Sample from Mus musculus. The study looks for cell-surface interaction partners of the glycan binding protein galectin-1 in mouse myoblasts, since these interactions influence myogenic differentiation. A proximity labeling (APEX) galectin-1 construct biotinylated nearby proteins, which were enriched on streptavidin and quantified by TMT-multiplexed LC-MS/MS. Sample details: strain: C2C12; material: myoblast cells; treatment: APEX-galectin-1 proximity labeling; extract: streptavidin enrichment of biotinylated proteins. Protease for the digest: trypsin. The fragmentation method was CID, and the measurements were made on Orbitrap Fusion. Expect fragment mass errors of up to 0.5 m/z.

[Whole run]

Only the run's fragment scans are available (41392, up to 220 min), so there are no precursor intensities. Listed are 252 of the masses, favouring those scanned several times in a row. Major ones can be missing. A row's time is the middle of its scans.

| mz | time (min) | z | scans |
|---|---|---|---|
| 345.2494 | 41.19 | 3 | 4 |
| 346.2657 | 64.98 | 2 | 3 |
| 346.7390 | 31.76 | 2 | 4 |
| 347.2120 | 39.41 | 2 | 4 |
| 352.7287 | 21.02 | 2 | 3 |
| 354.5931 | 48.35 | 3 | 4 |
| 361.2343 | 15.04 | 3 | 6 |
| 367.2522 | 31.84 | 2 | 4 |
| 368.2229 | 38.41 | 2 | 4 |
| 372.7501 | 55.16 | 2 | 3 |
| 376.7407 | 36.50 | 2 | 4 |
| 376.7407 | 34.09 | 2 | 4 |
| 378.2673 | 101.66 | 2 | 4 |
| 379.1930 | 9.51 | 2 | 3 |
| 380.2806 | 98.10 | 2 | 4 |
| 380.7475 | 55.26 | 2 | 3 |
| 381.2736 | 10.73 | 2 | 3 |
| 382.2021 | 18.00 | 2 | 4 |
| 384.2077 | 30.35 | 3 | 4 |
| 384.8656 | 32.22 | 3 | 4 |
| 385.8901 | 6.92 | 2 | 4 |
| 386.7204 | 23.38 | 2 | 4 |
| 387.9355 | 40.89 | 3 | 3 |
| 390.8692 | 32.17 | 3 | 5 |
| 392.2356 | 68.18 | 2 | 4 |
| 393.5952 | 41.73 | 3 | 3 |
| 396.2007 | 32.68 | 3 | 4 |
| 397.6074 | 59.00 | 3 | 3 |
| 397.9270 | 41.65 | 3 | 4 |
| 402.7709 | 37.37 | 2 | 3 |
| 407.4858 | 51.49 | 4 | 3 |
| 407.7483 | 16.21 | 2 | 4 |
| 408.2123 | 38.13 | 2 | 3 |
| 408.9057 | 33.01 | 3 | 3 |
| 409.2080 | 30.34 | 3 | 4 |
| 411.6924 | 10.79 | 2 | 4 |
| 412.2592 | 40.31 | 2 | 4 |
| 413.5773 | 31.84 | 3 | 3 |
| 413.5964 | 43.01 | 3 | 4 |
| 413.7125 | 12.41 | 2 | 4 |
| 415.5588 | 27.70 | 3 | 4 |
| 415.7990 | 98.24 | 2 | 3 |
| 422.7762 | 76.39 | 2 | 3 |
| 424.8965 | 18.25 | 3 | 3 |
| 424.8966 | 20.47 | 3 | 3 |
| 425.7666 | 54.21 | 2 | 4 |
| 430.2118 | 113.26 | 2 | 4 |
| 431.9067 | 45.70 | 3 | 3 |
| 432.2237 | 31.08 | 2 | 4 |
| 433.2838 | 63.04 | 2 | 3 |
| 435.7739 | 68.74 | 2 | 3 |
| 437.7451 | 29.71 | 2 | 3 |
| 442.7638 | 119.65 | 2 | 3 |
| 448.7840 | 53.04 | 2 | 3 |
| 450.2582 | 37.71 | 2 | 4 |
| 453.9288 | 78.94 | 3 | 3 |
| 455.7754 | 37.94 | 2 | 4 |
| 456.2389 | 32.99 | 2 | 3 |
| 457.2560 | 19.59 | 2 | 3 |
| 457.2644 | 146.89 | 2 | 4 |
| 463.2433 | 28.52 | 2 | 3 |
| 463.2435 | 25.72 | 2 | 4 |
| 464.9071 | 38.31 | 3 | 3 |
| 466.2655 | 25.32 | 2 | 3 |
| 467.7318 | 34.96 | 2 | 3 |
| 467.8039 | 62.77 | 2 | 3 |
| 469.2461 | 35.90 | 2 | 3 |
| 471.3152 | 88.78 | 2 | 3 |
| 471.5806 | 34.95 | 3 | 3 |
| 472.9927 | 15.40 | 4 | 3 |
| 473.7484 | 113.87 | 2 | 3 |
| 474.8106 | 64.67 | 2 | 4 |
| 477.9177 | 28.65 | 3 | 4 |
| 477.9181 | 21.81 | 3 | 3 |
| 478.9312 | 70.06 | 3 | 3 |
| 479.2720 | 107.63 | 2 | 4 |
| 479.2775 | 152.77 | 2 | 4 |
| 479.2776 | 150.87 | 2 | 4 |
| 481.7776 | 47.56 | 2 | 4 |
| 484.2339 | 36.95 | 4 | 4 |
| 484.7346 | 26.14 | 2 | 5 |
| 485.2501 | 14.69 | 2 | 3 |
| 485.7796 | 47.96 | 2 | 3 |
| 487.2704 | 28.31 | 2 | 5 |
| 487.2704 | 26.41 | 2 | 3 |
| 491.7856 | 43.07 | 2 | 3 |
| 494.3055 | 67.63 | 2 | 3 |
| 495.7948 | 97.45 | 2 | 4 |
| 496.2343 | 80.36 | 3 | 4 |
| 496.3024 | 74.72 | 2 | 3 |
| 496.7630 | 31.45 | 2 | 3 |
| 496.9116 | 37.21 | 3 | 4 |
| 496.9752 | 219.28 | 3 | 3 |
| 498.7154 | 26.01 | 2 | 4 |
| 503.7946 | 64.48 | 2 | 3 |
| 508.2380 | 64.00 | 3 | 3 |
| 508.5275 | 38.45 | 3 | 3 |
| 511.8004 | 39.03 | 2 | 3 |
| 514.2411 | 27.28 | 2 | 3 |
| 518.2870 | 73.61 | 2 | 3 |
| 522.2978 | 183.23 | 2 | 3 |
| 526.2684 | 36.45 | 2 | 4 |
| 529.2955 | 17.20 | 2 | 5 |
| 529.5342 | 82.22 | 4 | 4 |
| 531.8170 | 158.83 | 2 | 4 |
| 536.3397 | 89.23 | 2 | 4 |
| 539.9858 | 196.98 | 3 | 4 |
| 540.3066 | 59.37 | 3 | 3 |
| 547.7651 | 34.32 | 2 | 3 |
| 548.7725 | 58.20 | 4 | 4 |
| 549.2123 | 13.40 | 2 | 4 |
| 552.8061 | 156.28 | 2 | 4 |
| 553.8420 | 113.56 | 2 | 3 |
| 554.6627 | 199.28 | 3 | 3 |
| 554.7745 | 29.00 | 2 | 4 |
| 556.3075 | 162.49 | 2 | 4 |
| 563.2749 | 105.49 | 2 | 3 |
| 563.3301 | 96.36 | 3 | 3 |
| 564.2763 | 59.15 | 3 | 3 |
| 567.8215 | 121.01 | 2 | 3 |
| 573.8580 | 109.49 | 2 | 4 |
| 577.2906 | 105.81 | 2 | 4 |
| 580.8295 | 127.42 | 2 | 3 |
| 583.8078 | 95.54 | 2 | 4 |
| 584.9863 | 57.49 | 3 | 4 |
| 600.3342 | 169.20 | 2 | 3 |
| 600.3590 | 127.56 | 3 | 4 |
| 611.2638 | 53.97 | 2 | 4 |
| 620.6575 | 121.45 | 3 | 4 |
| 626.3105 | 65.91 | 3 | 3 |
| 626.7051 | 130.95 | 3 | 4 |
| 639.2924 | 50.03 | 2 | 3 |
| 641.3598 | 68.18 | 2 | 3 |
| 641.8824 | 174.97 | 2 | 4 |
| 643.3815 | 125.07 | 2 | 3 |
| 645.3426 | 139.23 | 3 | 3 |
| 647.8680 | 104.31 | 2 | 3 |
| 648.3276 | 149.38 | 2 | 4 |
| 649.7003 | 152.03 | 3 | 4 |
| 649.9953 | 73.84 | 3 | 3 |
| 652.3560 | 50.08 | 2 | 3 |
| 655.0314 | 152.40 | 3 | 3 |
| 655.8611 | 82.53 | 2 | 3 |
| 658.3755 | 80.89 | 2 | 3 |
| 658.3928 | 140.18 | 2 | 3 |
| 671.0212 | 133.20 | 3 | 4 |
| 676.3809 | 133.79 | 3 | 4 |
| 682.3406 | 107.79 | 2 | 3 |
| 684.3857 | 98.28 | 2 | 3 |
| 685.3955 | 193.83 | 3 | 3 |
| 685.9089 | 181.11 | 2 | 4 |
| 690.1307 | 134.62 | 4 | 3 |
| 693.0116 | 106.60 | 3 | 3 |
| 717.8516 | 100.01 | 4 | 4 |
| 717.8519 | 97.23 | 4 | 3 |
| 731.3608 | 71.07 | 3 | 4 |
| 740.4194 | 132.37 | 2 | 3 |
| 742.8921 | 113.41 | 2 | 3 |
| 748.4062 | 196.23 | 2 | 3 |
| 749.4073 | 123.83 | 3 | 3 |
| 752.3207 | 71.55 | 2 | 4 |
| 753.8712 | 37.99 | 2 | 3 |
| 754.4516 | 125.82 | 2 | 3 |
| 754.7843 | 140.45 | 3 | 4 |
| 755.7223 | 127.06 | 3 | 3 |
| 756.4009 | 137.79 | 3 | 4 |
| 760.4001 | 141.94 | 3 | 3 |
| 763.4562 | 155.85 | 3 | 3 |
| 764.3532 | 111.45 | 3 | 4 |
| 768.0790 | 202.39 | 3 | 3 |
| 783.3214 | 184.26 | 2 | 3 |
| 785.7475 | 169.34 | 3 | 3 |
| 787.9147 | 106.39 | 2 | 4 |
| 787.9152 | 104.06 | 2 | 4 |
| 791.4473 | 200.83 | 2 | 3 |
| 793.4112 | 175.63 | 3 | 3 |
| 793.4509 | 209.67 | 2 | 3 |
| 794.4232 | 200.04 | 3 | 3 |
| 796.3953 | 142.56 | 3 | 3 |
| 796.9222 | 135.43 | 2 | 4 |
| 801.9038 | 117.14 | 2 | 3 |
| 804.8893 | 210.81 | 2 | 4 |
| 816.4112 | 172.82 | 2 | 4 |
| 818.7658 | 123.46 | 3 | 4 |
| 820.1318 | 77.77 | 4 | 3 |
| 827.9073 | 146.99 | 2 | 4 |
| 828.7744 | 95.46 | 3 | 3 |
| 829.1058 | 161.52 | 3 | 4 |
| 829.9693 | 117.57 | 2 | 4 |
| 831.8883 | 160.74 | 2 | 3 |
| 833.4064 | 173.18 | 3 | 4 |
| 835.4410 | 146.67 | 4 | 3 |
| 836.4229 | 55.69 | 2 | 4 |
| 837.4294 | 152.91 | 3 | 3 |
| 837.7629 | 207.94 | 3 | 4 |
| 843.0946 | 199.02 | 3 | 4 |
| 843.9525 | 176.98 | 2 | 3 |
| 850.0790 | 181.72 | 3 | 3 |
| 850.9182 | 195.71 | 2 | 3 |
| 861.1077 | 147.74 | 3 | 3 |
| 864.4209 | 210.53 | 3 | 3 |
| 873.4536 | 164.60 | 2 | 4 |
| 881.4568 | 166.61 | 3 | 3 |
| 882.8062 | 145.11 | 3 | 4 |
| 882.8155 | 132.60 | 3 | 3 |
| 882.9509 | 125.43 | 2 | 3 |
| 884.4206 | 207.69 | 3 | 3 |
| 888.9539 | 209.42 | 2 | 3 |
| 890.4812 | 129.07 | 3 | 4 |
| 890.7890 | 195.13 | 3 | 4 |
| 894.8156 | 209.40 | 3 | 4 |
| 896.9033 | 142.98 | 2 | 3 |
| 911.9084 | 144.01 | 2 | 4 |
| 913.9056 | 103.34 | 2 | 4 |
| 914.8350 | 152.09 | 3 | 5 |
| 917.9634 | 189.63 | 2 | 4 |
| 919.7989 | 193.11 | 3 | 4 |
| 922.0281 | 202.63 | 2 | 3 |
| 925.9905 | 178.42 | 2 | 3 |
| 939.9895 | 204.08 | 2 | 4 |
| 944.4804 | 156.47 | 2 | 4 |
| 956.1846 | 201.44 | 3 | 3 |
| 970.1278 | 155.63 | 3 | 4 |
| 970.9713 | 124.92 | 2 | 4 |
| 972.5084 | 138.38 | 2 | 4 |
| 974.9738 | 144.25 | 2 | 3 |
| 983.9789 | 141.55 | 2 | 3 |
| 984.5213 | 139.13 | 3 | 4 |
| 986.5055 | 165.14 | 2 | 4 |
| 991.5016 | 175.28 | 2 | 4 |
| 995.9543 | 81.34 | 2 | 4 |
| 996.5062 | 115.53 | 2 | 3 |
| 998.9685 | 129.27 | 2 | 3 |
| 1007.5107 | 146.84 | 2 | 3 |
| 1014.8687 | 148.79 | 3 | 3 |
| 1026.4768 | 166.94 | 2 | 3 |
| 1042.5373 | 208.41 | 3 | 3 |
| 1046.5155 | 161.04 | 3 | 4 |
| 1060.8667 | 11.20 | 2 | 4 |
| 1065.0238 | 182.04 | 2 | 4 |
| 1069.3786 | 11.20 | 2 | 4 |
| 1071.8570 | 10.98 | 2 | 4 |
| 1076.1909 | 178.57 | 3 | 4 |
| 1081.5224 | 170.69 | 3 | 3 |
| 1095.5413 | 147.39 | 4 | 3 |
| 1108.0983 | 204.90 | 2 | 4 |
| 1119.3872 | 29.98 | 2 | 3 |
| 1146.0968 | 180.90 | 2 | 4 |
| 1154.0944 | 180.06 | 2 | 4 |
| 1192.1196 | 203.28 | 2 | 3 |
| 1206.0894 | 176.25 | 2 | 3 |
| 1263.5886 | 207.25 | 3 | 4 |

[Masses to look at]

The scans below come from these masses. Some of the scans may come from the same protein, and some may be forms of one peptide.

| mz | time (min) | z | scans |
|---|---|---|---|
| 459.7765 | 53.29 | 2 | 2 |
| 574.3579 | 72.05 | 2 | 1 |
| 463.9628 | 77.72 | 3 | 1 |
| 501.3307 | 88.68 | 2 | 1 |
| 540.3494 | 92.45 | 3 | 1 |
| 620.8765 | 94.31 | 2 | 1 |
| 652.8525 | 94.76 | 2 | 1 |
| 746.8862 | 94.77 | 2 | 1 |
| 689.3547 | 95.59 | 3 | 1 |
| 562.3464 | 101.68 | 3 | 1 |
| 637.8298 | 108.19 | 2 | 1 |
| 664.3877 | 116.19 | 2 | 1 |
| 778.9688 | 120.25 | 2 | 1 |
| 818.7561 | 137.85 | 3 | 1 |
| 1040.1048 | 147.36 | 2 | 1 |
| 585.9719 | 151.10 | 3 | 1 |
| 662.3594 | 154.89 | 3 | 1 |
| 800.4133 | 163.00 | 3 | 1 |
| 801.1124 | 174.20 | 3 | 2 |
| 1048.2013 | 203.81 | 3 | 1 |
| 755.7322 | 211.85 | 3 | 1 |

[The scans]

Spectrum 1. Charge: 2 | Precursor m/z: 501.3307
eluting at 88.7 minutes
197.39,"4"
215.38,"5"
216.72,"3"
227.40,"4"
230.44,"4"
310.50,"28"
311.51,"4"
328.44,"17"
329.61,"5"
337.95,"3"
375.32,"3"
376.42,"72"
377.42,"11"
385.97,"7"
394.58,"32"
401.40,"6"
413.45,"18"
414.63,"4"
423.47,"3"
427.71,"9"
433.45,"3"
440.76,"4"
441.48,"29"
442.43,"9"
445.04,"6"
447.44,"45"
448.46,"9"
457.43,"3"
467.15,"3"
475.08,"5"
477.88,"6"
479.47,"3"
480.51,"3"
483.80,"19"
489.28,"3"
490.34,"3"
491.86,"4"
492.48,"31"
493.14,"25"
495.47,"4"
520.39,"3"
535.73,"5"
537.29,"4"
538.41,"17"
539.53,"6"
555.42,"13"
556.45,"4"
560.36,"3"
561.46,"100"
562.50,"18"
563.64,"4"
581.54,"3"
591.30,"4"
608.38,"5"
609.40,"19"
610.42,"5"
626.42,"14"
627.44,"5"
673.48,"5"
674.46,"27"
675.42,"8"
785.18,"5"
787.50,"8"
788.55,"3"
Best hit: LTLLNAK(tmt) (99%)
From: Mimecan (Ogn, Q62000)
Peak assignments:
  215.38 b2
  310.50 b3-H2O
  328.44 b3
  376.42 y1
  377.42 y1 isotope
  394.58 y5++
  413.45 a4
  423.47 b4-H2O
  441.48 b4
  442.43 b4 isotope
  447.44 y2
  448.46 y2 isotope
  492.48 precursor-H2O++
  538.41 b5-NH3
  539.53 b5-NH3 isotope
  555.42 b5
  556.45 b5 isotope
  561.46 y3
  562.50 y3 isotope
  608.38 b6-H2O
  609.40 b6-NH3
  610.42 b6-NH3 isotope
  626.42 b6
  627.44 b6 isotope
  674.46 y4
  675.42 y4 isotope
  787.50 y5
  788.55 y5 isotope

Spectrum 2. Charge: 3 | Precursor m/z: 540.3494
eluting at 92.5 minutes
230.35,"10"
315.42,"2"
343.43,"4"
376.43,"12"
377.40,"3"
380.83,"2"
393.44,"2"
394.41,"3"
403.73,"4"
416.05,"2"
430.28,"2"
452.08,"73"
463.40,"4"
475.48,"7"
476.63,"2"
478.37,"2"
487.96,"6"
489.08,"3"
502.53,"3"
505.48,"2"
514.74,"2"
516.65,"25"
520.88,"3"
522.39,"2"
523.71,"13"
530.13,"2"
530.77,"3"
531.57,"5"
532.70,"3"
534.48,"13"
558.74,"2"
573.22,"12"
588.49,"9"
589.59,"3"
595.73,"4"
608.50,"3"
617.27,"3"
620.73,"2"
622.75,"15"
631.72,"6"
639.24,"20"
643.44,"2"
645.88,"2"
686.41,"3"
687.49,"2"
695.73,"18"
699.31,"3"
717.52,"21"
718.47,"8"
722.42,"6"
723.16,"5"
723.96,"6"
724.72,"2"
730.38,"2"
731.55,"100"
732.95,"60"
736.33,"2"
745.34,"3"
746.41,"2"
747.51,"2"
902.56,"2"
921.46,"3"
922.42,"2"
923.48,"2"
Best hit: (tmt)-LSK(tmt)DELVK(tmt) (99%)
From: Collagen alpha-1(VI) chain (Col6a1, Q04857)
Peak assignments:
  315.42 a1
  343.43 b1
  376.43 y1
  377.40 y1 isotope
  452.08 b4++
  475.48 y2
  476.63 y2 isotope
  516.65 b5++
  534.48 precursor-H2O+++
  573.22 b6++
  588.49 y3
  589.59 y3 isotope
  622.75 b7++
  639.24 y7++
  717.52 y4
  718.47 y4 isotope

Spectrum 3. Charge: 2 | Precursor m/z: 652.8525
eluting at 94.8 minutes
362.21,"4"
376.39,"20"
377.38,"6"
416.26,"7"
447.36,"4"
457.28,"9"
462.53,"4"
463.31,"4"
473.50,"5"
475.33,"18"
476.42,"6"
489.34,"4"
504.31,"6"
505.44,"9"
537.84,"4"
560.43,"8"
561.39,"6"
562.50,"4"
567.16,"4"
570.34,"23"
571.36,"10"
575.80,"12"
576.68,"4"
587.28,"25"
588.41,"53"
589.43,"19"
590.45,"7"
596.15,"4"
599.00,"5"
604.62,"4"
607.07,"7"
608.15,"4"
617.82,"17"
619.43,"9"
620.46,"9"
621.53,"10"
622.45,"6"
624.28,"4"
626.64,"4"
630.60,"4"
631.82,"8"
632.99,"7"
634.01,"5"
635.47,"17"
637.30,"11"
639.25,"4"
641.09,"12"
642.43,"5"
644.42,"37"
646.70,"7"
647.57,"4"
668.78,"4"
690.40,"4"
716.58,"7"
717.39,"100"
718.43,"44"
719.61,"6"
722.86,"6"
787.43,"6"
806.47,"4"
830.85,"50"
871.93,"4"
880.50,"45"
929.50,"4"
Best hit: ETMIIPDEK(tmt) (99%)
From: Mimecan (Ogn, Q62000)
Peak assignments:
  362.21 b3
  376.39 y1
  377.38 y1 isotope
  447.36 a4
  457.28 b4-H2O
  475.33 b4
  476.42 b4 isotope
  505.44 y2
  560.43 a5
  570.34 b5-H2O
  571.36 b5-H2O isotope
  588.41 b5
  589.43 b5 isotope
  620.46 y3
  717.39 y4
  718.43 y4 isotope
  929.50 b8

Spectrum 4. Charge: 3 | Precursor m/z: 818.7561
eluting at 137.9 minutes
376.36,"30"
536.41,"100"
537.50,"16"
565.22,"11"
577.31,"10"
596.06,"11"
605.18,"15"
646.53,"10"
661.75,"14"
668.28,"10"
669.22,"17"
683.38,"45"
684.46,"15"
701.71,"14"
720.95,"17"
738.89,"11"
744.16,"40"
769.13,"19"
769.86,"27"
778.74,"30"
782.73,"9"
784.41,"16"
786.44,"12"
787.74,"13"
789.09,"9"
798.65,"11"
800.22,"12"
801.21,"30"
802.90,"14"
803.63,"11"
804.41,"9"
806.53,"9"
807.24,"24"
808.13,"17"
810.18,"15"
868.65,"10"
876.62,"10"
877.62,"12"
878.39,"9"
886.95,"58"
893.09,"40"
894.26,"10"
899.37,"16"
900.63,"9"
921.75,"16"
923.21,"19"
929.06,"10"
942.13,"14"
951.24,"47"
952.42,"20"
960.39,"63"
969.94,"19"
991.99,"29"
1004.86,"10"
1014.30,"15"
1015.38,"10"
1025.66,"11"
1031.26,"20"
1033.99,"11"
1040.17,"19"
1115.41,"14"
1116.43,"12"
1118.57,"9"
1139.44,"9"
Best hit: VIHLQFNSISSLTDDTFC(cam)K(tmt) (99%)
From: Mimecan (Ogn, Q62000)
Peak assignments:
  376.36 y1
  536.41 y2
  537.50 y2 isotope
  683.38 y3
  684.46 y3 isotope
  720.95 b13++
  778.74 b14++
  784.41 y4
  899.37 y5
  951.24 b17-H2O++
  960.39 b17++
  1040.17 b18++
  1115.41 y7
  1116.43 y7 isotope

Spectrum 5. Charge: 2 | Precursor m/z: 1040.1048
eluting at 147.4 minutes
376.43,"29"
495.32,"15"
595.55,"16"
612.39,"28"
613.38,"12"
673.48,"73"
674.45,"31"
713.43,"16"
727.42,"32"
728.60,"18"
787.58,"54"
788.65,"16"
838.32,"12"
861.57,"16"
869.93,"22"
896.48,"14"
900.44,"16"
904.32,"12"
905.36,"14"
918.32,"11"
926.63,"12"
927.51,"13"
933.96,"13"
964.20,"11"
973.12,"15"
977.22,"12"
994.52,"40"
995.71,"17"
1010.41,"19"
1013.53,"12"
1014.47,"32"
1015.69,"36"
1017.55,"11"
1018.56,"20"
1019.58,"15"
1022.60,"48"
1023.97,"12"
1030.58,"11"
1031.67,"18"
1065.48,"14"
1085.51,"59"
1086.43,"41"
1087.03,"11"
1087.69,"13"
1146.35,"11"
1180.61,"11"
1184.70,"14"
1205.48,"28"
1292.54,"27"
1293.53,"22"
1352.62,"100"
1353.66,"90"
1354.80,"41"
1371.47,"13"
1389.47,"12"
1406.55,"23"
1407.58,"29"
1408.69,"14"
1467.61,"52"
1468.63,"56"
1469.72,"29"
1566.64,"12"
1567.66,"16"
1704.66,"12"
Best hit: NILTAVDPAVANLNPSLK(tmt) (99%)
From: Protein eva-1 homolog C (Eva1c, P58659)
Peak assignments:
  376.43 y1
  495.32 b5-H2O
  612.39 b6
  613.38 b6 isotope
  673.48 y4
  674.45 y4 isotope
  727.42 b7
  728.60 b7 isotope
  787.58 y5
  788.65 y5 isotope
  869.93 y15++
  900.44 y6
  926.63 y16++
  994.52 b10
  995.71 b10 isotope
  1014.47 y7
  1065.48 b11
  1085.51 y8
  1086.43 y8 isotope
  1184.70 y9
  1292.54 b13
  1293.53 b13 isotope
  1352.62 y11
  1353.66 y11 isotope
  1406.55 b14
  1467.61 y12
  1468.63 y12 isotope
  1566.64 y13

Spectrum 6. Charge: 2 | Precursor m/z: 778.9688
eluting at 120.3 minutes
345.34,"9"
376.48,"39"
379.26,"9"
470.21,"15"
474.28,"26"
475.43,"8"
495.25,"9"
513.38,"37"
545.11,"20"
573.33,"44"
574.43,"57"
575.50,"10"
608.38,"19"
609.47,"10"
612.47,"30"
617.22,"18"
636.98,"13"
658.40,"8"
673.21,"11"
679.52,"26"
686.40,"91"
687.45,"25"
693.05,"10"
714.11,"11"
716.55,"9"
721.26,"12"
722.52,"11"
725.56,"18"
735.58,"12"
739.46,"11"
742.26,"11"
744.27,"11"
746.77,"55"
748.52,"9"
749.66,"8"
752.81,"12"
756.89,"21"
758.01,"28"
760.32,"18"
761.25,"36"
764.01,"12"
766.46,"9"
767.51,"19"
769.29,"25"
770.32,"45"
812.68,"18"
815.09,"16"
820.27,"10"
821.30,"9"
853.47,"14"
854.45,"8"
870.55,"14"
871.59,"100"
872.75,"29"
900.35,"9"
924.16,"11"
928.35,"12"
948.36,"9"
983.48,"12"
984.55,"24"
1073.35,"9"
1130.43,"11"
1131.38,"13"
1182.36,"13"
Best hit: (tmt)-DEVIPSLPTK(tmt) (99%)
From: Mimecan (Ogn, Q62000)
Peak assignments:
  345.34 b1
  376.48 y1
  474.28 b2
  475.43 b2 isotope
  573.33 b3
  574.43 y3
  575.50 y3 isotope
  658.40 a4
  686.40 b4
  687.45 y4
  770.32 precursor-H2O++
  870.55 b6
  871.59 y6
  872.75 y6 isotope
  984.55 y7

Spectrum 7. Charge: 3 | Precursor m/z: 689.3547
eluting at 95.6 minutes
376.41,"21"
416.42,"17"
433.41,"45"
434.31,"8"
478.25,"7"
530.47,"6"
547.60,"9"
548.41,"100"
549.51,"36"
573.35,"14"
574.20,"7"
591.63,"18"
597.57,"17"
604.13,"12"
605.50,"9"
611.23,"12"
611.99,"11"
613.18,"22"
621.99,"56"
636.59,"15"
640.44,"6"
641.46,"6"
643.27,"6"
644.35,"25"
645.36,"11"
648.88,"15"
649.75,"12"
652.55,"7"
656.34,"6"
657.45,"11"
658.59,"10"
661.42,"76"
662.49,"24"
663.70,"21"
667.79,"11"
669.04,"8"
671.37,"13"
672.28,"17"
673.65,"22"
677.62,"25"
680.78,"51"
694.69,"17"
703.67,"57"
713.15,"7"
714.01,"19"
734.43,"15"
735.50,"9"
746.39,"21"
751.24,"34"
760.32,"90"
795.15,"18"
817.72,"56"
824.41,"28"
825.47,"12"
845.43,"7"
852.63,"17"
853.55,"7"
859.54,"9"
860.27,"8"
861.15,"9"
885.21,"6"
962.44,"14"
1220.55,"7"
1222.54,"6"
Best hit: FSQDYEDK(tmt)YLDGK(tmt) (99%)
From: Mimecan (Ogn, Q62000)
Peak assignments:
  376.41 y1
  416.42 y2-NH3
  433.41 y2
  478.25 b4
  548.41 y3
  549.51 y3 isotope
  591.63 y6++
  621.99 b8++
  644.35 y4-NH3
  645.36 y4-NH3 isotope
  648.88 y7++
  661.42 y4
  662.49 y4 isotope
  703.67 b9++
  760.32 b10++
  795.15 y9++
  817.72 b11++
  824.41 y5
  825.47 y5 isotope
  852.63 y10++
  885.21 b7

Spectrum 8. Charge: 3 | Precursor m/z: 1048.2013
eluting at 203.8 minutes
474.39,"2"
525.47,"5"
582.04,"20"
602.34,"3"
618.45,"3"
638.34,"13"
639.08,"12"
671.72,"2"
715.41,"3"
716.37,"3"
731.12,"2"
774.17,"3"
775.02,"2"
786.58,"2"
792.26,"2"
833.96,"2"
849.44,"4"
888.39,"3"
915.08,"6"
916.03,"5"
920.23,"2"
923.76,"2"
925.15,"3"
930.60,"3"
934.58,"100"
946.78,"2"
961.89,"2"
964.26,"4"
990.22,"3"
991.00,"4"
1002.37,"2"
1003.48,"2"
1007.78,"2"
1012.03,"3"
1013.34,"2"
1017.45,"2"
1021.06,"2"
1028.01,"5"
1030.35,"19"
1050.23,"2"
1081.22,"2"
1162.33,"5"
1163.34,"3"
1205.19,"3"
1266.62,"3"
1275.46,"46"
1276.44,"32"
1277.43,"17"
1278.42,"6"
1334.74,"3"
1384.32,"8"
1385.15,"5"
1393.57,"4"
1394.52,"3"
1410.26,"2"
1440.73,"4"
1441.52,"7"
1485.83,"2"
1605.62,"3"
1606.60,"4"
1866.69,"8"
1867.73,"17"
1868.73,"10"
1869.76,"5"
Best hit: (tmt)-DIC(cam)SSGAELLPPFDC(cam)LSYTALQVLSR at M+1 (90%)
From: Protein eva-1 homolog C (Eva1c, P58659)
Peak assignments:
  582.04 b9++
  602.34 y5
  638.34 b10++
  715.41 y6
  774.17 b5-H2O
  792.26 b5
  920.23 b7
  1050.23 y9
  1162.33 b9
  1163.34 b9 isotope
  1275.46 b10
  1276.44 b10 isotope
  1384.32 b23++
  1393.57 y12-NH3
  1394.52 y12-NH3 isotope
  1440.73 b24++
  1866.69 y16

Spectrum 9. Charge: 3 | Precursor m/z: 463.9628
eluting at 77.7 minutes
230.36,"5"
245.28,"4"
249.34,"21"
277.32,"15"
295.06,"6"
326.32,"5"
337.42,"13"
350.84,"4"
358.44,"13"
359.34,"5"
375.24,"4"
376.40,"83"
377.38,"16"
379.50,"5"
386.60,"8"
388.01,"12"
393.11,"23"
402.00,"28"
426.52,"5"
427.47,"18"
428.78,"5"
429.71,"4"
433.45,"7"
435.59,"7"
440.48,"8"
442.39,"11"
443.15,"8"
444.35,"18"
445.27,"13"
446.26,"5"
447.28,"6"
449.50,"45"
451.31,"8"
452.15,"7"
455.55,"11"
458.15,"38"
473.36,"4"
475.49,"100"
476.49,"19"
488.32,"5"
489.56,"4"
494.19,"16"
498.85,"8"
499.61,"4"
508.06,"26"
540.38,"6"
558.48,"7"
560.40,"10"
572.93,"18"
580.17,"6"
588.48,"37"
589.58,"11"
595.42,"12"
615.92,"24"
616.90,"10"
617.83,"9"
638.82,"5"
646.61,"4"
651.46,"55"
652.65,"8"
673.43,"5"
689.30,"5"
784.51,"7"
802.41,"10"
Against scan 2, this peptide measures about 229.16 Da lighter. The peaks in common include scan 2's y1, y2 and y3. Moved by the same mass, divided by the ion's charge: that scan's b4++ to 337.42, b5++ to 402.00, b7++ to 508.06.
Best hit: LSK(tmt)DELVK(tmt) (99%)
From: Collagen alpha-1(VI) chain (Col6a1, Q04857)
Peak assignments:
  337.42 b4++
  358.44 y1-H2O
  376.40 y1
  377.38 y1 isotope
  402.00 b5++
  449.50 b6-H2O++
  475.49 y2
  476.49 y2 isotope
  508.06 b7++
  558.48 b3
  588.48 y3
  589.58 y3 isotope
  595.42 y6++
  673.43 b4
  802.41 b5

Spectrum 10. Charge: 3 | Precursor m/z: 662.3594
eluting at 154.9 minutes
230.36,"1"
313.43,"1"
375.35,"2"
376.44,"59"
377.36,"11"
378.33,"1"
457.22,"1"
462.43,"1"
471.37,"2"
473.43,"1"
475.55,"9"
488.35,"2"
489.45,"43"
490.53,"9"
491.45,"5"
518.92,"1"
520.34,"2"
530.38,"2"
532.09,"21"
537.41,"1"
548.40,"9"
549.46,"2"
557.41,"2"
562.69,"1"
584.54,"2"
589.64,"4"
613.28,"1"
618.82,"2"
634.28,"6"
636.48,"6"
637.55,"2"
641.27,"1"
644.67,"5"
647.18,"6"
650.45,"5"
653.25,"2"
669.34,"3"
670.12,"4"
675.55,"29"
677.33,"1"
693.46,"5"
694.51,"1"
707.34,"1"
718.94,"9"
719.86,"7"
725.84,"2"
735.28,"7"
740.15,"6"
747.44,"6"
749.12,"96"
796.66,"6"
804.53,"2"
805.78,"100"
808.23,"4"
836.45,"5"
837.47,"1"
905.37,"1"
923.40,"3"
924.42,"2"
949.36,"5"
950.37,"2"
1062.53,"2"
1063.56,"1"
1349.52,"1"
Best hit: (tmt)-ENYAELLDDGFLK(tmt) (99%)
From: Collagen alpha-1(VI) chain (Col6a1, Q04857)
Peak assignments:
  376.44 y1
  377.36 y1 isotope
  471.37 y2-H2O
  475.55 b6++
  489.45 y2
  490.53 y2 isotope
  532.09 b7++
  589.64 b8++
  636.48 y3
  637.55 y3 isotope
  675.55 y10++ or b10++
  693.46 y4
  694.51 y4 isotope
  749.12 b11++
  796.66 b12-H2O++
  805.78 b12++
  836.45 b5
  837.47 b5 isotope
  923.40 y6
  924.42 y6 isotope
  1062.53 b7
  1063.56 b7 isotope

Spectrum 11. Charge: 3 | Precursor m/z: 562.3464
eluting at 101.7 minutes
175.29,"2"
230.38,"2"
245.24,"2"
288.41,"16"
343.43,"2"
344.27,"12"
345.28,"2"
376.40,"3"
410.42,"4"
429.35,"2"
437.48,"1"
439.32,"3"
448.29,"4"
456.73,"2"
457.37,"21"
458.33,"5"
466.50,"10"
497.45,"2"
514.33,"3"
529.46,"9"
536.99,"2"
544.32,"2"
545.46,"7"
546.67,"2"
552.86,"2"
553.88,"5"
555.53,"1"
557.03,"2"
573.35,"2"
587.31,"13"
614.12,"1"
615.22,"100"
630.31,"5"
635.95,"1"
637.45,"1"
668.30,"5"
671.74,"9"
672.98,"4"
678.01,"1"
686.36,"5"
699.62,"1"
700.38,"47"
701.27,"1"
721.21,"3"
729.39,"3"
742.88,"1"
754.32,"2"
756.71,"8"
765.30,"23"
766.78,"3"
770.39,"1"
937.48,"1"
Best hit: DEVIPSLPTK(tmt)K(tmt) (98%)
From: Mimecan (Ogn, Q62000)
Peak assignments:
  245.24 b2
  344.27 b3
  376.40 y1
  429.35 a4
  439.32 b4-H2O
  448.29 y8+++
  457.37 b4
  458.33 b4 isotope
  466.50 y4++
  615.22 y7++
  671.74 y8++
  721.21 y9++
  754.32 b7

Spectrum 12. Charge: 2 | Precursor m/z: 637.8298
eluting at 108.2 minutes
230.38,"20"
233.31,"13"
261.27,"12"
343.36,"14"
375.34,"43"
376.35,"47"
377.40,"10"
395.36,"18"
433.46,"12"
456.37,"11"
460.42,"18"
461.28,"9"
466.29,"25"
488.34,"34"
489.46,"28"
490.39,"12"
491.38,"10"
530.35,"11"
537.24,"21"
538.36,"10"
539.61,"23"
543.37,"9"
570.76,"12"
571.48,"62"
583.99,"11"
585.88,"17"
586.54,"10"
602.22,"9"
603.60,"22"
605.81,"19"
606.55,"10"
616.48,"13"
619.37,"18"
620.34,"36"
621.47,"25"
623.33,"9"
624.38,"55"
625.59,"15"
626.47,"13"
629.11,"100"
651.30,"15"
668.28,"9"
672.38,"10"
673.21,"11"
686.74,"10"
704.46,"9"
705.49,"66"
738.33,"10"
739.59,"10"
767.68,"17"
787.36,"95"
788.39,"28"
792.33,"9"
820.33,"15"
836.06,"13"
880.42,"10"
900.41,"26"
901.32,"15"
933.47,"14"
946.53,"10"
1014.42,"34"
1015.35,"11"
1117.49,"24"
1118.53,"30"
Best hit: FLNIYSAAYGR (99%)
From: Protein eva-1 homolog C (Eva1c, P58659)
Peak assignments:
  233.31 a2
  261.27 b2
  375.34 b3
  395.36 y3
  460.42 a4
  466.29 y4
  488.34 b4
  537.24 y5
  538.36 y5 isotope
  624.38 y6
  629.11 precursor-H2O++
  651.30 b5
  738.33 b6
  787.36 y7
  788.39 y7 isotope
  880.42 b8
  900.41 y8
  901.32 y8 isotope
  1014.42 y9
  1015.35 y9 isotope

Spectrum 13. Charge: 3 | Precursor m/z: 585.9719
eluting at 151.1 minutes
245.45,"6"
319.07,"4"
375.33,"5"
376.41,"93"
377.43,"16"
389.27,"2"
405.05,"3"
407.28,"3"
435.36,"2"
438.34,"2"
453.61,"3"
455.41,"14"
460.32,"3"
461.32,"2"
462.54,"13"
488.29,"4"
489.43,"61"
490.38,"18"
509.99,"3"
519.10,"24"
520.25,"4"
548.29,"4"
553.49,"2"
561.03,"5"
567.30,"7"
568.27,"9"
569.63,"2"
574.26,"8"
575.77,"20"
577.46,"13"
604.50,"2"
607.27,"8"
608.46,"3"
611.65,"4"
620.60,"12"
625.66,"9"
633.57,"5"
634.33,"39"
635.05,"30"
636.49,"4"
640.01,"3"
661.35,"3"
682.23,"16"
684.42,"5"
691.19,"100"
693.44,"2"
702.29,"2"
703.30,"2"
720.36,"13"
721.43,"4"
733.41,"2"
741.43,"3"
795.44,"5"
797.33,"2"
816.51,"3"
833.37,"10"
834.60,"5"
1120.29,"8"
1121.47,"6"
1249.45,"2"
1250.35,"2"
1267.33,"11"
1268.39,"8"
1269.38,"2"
Compared with scan 10, the neutral mass is about 229.16 Da lighter. Shared peaks include scan 10's y1, y2, y3 and y4. Moved by the same mass, divided by the ion's charge: that scan's b5 to 607.27, b7 to 833.37, b11++ to 634.33, b12++ to 691.19.
Best hit: ENYAELLDDGFLK(tmt) (99%)
From: Collagen alpha-1(VI) chain (Col6a1, Q04857)
Peak assignments:
  245.45 y2++
  376.41 y1
  377.43 y1 isotope
  407.28 b3
  462.54 y6++
  489.43 y2
  490.38 y2 isotope
  519.10 y7++
  561.03 b10++
  575.77 y8++
  607.27 b5
  608.46 b5 isotope
  634.33 b11++
  636.49 y3
  640.01 y9++
  691.19 b12++
  693.44 y4
  702.29 b6-H2O
  703.30 b6-NH3
  720.36 b6
  721.43 b6 isotope
  833.37 b7

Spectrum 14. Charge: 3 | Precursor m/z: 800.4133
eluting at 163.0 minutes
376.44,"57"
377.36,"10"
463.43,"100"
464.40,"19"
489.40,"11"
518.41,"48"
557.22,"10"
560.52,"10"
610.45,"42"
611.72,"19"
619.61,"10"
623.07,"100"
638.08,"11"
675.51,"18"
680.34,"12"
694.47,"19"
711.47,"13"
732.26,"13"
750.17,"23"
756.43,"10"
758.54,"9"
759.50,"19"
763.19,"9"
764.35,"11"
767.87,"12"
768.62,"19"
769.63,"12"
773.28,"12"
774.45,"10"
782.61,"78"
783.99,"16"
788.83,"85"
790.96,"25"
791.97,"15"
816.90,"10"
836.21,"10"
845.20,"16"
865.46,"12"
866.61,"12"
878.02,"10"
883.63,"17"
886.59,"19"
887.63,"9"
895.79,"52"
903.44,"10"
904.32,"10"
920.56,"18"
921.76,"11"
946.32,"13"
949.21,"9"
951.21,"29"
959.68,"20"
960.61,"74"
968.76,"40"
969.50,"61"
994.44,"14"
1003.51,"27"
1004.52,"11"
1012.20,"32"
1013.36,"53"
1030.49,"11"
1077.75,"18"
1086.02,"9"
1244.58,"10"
Best hit: RLDFTGNLIEDIEDGTFSK(tmt) (99%)
From: Mimecan (Ogn, Q62000)
Peak assignments:
  376.44 y1
  377.36 y1 isotope
  463.43 y2
  464.40 y2 isotope
  610.45 y3
  638.08 b11++
  694.47 b12++ or y4-NH3
  711.47 y4
  750.17 b13-H2O++
  768.62 y5
  769.63 y5 isotope
  816.90 b14++
  845.20 b15++
  865.46 y6-H2O
  883.63 y6
  895.79 b16++
  1030.49 b9

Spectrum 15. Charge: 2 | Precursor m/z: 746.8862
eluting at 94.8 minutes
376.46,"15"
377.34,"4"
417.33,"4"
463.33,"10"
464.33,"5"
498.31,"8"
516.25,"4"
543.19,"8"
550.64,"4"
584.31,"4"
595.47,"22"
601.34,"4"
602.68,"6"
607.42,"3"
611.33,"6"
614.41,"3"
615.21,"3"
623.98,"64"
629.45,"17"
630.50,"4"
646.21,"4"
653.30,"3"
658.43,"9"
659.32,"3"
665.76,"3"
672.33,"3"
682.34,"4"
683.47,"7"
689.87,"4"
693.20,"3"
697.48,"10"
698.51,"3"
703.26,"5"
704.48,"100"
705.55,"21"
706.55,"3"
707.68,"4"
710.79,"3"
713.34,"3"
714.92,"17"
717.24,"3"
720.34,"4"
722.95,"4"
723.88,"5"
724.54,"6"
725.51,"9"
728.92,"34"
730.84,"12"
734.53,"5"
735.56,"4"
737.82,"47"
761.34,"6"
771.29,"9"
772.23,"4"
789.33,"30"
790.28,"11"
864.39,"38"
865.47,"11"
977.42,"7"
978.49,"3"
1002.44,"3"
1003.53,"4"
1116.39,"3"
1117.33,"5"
Best hit: VFGPDLC(cam)PGSSK(tmt) (99%)
From: Protein eva-1 homolog C (Eva1c, P58659)
Peak assignments:
  376.46 y1
  377.34 y1 isotope
  463.33 y2
  498.31 b5-H2O
  516.25 b5
  595.47 y9++
  607.42 y4
  611.33 b6-H2O
  623.98 y10++
  629.45 b6
  630.50 b6 isotope
  697.48 y11++
  704.48 y5
  705.55 y5 isotope
  737.82 precursor-H2O++
  771.29 b7-H2O
  772.23 b7-H2O isotope
  789.33 b7
  790.28 b7 isotope
  864.39 y6
  865.47 y6 isotope
  977.42 y7
  978.49 y7 isotope

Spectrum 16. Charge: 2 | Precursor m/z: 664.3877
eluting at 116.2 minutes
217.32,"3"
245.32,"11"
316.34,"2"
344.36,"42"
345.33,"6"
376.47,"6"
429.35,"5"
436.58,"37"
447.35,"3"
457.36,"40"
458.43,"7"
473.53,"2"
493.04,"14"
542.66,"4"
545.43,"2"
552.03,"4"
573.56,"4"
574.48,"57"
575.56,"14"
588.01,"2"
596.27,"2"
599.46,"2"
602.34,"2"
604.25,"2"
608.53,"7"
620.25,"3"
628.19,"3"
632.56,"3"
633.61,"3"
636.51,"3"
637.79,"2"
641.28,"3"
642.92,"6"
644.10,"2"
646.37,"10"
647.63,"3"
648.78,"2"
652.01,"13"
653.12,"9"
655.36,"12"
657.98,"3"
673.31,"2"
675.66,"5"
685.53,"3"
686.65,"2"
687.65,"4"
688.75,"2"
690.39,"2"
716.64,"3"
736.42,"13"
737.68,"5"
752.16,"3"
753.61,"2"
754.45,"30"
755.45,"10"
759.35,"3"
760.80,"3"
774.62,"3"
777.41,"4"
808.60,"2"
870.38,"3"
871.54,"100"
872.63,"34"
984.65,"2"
Against scan 6, this peptide measures about 229.16 Da lighter. Recurring here: that scan's y1, y3, y4, y6 and y7. Shifted by that mass: that scan's b2 to 245.32, b3 to 344.36, b4 to 457.36.
Best hit: DEVIPSLPTK(tmt) (99%)
From: Mimecan (Ogn, Q62000)
Peak assignments:
  217.32 a2
  245.32 b2
  316.34 a3
  344.36 b3
  376.47 y1
  429.35 a4
  436.58 y6++
  457.36 b4
  458.43 b4 isotope
  493.04 y7++
  574.48 y3
  575.56 y3 isotope
  655.36 precursor-H2O++
  687.65 y4
  688.75 y4 isotope
  736.42 b7-H2O
  754.45 b7
  755.45 b7 isotope
  774.62 y5
  871.54 y6
  872.63 y6 isotope
  984.65 y7

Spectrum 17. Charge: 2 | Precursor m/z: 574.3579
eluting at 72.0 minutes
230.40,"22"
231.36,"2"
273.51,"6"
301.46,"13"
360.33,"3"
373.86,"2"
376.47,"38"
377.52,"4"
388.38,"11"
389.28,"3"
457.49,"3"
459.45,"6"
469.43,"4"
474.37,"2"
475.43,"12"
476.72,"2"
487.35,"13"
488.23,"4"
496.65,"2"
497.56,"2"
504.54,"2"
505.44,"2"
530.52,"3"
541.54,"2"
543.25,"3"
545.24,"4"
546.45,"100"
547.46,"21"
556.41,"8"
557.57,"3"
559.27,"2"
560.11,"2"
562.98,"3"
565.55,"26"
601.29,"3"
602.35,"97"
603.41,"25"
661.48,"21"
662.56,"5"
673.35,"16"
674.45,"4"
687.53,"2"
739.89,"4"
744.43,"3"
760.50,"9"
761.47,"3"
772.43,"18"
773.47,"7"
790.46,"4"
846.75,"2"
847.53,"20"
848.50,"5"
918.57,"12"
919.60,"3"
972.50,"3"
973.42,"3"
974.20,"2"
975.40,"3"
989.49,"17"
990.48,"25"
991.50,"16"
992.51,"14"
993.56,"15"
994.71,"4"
Best hit: (tmt)-ASVDAVK(tmt) (99%)
From: Collagen alpha-1(VI) chain (Col6a1, Q04857)
Peak assignments:
  360.33 a2
  376.47 y1
  377.52 y1 isotope
  388.38 b2
  389.28 b2 isotope
  459.45 a3
  469.43 b3-H2O
  475.43 y2
  487.35 b3
  488.23 b3 isotope
  546.45 y3
  547.46 y3 isotope
  565.55 precursor-H2O++
  602.35 b4
  603.41 b4 isotope
  661.48 y4
  662.56 y4 isotope
  673.35 b5
  674.45 b5 isotope
  760.50 y5
  761.47 y5 isotope
  772.43 b6
  773.47 b6 isotope
  847.53 y6
  848.50 y6 isotope

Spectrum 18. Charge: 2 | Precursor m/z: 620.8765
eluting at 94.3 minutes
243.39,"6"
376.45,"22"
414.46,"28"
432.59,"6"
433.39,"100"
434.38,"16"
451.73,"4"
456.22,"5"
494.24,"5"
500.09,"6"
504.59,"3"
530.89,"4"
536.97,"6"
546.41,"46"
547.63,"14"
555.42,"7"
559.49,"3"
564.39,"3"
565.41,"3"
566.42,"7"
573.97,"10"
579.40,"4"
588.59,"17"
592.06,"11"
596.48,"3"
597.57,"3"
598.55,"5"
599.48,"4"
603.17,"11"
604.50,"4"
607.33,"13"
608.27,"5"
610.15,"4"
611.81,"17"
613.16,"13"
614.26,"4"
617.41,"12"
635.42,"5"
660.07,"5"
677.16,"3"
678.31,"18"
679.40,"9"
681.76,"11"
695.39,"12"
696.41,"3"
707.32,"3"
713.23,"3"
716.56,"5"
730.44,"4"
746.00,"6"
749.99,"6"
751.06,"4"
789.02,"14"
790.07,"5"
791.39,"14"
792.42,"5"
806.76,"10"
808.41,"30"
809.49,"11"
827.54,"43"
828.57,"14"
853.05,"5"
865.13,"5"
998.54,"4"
Best hit: LEGNPIALGK(tmt) (99%)
From: Mimecan (Ogn, Q62000)
Peak assignments:
  376.45 y1
  414.46 y6++ or b4
  433.39 y2
  434.38 y2 isotope
  494.24 b5-NH3
  546.41 y3
  607.33 b6-NH3
  608.27 b6-NH3 isotope
  611.81 precursor-H2O++
  617.41 y4
  678.31 b7-NH3
  679.40 b7-NH3 isotope
  695.39 b7
  696.41 b7 isotope
  730.44 y5
  791.39 b8-NH3
  792.42 b8-NH3 isotope
  808.41 b8
  809.49 b8 isotope
  827.54 y6
  828.57 y6 isotope
  998.54 y8

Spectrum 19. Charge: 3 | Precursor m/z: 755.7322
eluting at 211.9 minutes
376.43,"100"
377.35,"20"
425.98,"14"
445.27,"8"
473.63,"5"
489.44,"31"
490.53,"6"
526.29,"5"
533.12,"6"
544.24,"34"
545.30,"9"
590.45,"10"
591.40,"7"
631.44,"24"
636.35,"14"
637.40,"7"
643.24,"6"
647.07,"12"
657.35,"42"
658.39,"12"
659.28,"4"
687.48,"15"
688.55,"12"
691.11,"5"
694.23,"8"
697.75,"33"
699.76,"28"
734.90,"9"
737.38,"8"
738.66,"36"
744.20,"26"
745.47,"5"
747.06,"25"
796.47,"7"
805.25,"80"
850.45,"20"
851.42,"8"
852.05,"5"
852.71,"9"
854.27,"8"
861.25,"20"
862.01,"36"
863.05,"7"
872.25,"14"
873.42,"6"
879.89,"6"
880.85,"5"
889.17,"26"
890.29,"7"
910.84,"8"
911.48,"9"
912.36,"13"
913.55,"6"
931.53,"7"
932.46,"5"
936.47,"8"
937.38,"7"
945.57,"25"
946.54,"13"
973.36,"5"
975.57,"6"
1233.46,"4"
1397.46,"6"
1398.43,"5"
Best hit: DAEEVISQTIDTIVDM(ox)IK(tmt) (99%)
From: Collagen alpha-1(VI) chain (Col6a1, Q04857)
Peak assignments:
  376.43 y1 or y4++
  425.98 y5++
  445.27 b4
  489.44 y2
  490.53 y2 isotope
  526.29 b5-H2O
  544.24 b5
  545.30 b5 isotope
  590.45 y8++
  636.35 y3
  637.40 y3 isotope
  647.07 y9++
  657.35 b6
  658.39 b6 isotope
  697.75 y10++
  744.20 b7
  805.25 y12++
  850.45 y5
  851.42 y5 isotope
  852.71 y13-H2O++
  854.27 b8-H2O
  861.25 y13++
  872.25 b8
  873.42 b8 isotope
  879.89 b16-H2O++
  889.17 b16++
  911.48 y14++
  936.47 b17-H2O++
  945.57 b17++ or y6-H2O
  973.36 b9
  975.57 y15++

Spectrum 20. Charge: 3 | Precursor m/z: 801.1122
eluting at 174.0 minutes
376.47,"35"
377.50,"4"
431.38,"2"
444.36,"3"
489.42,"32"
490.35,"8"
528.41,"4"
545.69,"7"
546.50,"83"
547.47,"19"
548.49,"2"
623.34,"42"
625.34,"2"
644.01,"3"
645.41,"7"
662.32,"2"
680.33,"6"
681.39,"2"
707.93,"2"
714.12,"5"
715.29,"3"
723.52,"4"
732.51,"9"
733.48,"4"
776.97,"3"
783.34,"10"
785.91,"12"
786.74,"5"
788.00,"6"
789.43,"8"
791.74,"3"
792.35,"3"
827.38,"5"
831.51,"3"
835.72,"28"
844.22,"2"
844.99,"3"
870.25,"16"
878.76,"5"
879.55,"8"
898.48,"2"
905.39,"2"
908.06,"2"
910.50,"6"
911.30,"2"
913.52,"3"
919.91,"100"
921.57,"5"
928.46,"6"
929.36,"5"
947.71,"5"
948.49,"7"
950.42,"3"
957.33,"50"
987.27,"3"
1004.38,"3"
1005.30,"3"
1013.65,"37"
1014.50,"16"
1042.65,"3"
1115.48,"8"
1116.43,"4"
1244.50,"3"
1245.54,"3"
Best hit: DTTPLSVLC(cam)GADIQVVSVGIK(tmt) (99%)
From: Collagen alpha-1(VI) chain (Col6a1, Q04857)
Peak assignments:
  376.47 y1
  377.50 y1 isotope
  489.42 y2
  490.35 y2 isotope
  546.50 y3
  547.47 y3 isotope
  644.01 y10++
  645.41 y4
  707.93 y12++
  732.51 y5
  733.48 y5 isotope
  785.91 b15++
  788.00 y13++
  827.38 b8
  831.51 y6
  835.72 b16++ or y14-H2O++
  870.25 b17-H2O++
  919.91 b18-H2O++
  957.33 b19++
  1013.65 b20++
  1042.65 y18++
  1115.48 b11
  1116.43 b11 isotope

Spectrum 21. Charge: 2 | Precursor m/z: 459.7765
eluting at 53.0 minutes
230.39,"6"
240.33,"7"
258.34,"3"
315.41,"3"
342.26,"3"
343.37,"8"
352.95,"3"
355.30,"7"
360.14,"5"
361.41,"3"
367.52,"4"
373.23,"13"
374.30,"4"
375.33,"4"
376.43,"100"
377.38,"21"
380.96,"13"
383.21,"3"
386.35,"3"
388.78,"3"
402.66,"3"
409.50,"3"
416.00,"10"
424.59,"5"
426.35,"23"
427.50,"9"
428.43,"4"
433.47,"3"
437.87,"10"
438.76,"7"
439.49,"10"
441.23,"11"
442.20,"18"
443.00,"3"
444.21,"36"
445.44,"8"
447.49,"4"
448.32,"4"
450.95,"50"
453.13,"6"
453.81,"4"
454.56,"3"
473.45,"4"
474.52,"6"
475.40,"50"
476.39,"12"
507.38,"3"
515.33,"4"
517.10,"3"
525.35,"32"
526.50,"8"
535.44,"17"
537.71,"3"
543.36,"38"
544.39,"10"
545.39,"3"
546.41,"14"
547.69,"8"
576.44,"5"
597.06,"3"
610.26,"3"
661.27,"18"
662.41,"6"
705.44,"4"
Compared with scan 17, the neutral mass is about 229.16 Da lighter. The peaks in common include scan 17's y1, y2 and y3. Shifted by that mass: that scan's b4 to 373.23, b5 to 444.21, b6 to 543.36.
Best hit: ASVDAVK(tmt) (99%)
From: Collagen alpha-1(VI) chain (Col6a1, Q04857)
Peak assignments:
  355.30 b4-H2O
  373.23 b4
  374.30 b4 isotope
  376.43 y1
  377.38 y1 isotope
  380.96 y5++
  444.21 b5
  450.95 precursor-H2O++
  475.40 y2
  476.39 y2 isotope
  525.35 b6-H2O
  526.50 b6-H2O isotope
  543.36 b6
  544.39 b6 isotope
  546.41 y3

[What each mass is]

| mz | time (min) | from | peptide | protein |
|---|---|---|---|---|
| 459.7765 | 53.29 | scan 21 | ASVDAVK(tmt) | Col6a1 |
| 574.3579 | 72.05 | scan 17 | (tmt)-ASVDAVK(tmt) | Col6a1 |
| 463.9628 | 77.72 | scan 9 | LSK(tmt)DELVK(tmt) | Col6a1 |
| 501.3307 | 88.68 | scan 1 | LTLLNAK(tmt) | Ogn |
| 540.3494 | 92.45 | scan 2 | (tmt)-LSK(tmt)DELVK(tmt) | Col6a1 |
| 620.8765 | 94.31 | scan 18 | LEGNPIALGK(tmt) | Ogn |
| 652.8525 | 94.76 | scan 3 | ETMIIPDEK(tmt) | Ogn |
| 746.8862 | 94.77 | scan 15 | VFGPDLC(cam)PGSSK(tmt) | Eva1c |
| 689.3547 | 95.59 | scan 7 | FSQDYEDK(tmt)YLDGK(tmt) | Ogn |
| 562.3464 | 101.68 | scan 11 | DEVIPSLPTK(tmt)K(tmt) | Ogn |
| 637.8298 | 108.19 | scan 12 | FLNIYSAAYGR | Eva1c |
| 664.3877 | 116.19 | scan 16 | DEVIPSLPTK(tmt) | Ogn |
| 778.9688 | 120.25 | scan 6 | (tmt)-DEVIPSLPTK(tmt) | Ogn |
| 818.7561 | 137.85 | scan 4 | VIHLQFNSISSLTDDTFC(cam)K(tmt) | Ogn |
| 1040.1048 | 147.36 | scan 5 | NILTAVDPAVANLNPSLK(tmt) | Eva1c |
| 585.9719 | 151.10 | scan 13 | ENYAELLDDGFLK(tmt) | Col6a1 |
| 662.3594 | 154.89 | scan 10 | (tmt)-ENYAELLDDGFLK(tmt) | Col6a1 |
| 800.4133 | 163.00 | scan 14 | RLDFTGNLIEDIEDGTFSK(tmt) | Ogn |
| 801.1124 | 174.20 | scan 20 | DTTPLSVLC(cam)GADIQVVSVGIK(tmt) | Col6a1 |
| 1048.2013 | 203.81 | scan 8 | (tmt)-DIC(cam)SSGAELLPPFDC(cam)LSYTALQVLSR at M+1 | Eva1c |
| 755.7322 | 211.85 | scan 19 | DAEEVISQTIDTIVDM(ox)IK(tmt) | Col6a1 |

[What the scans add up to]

- Scans 1, 3, 4, 6, 7, 11, 14, 16 and 18: 8 peptides of Mimecan (Ogn, Q62000). These scans cover residues 43-55, 61-69, 76-86, 147-165, 189-195, 238-256 and 272-281 of its 298 residues.
- Scans 2, 9, 10, 13, 17, 19, 20 and 21: 5 peptides of Collagen alpha-1(VI) chain (Col6a1, Q04857). These scans cover residues 114-120, 222-239, 644-651, 736-756 and 788-800 of its 1025 residues.
- Scans 5, 8, 12 and 15: 4 peptides of Protein eva-1 homolog C (Eva1c, P58659). These scans cover residues 139-150, 183-193, 199-224 and 263-280 of its 440 residues.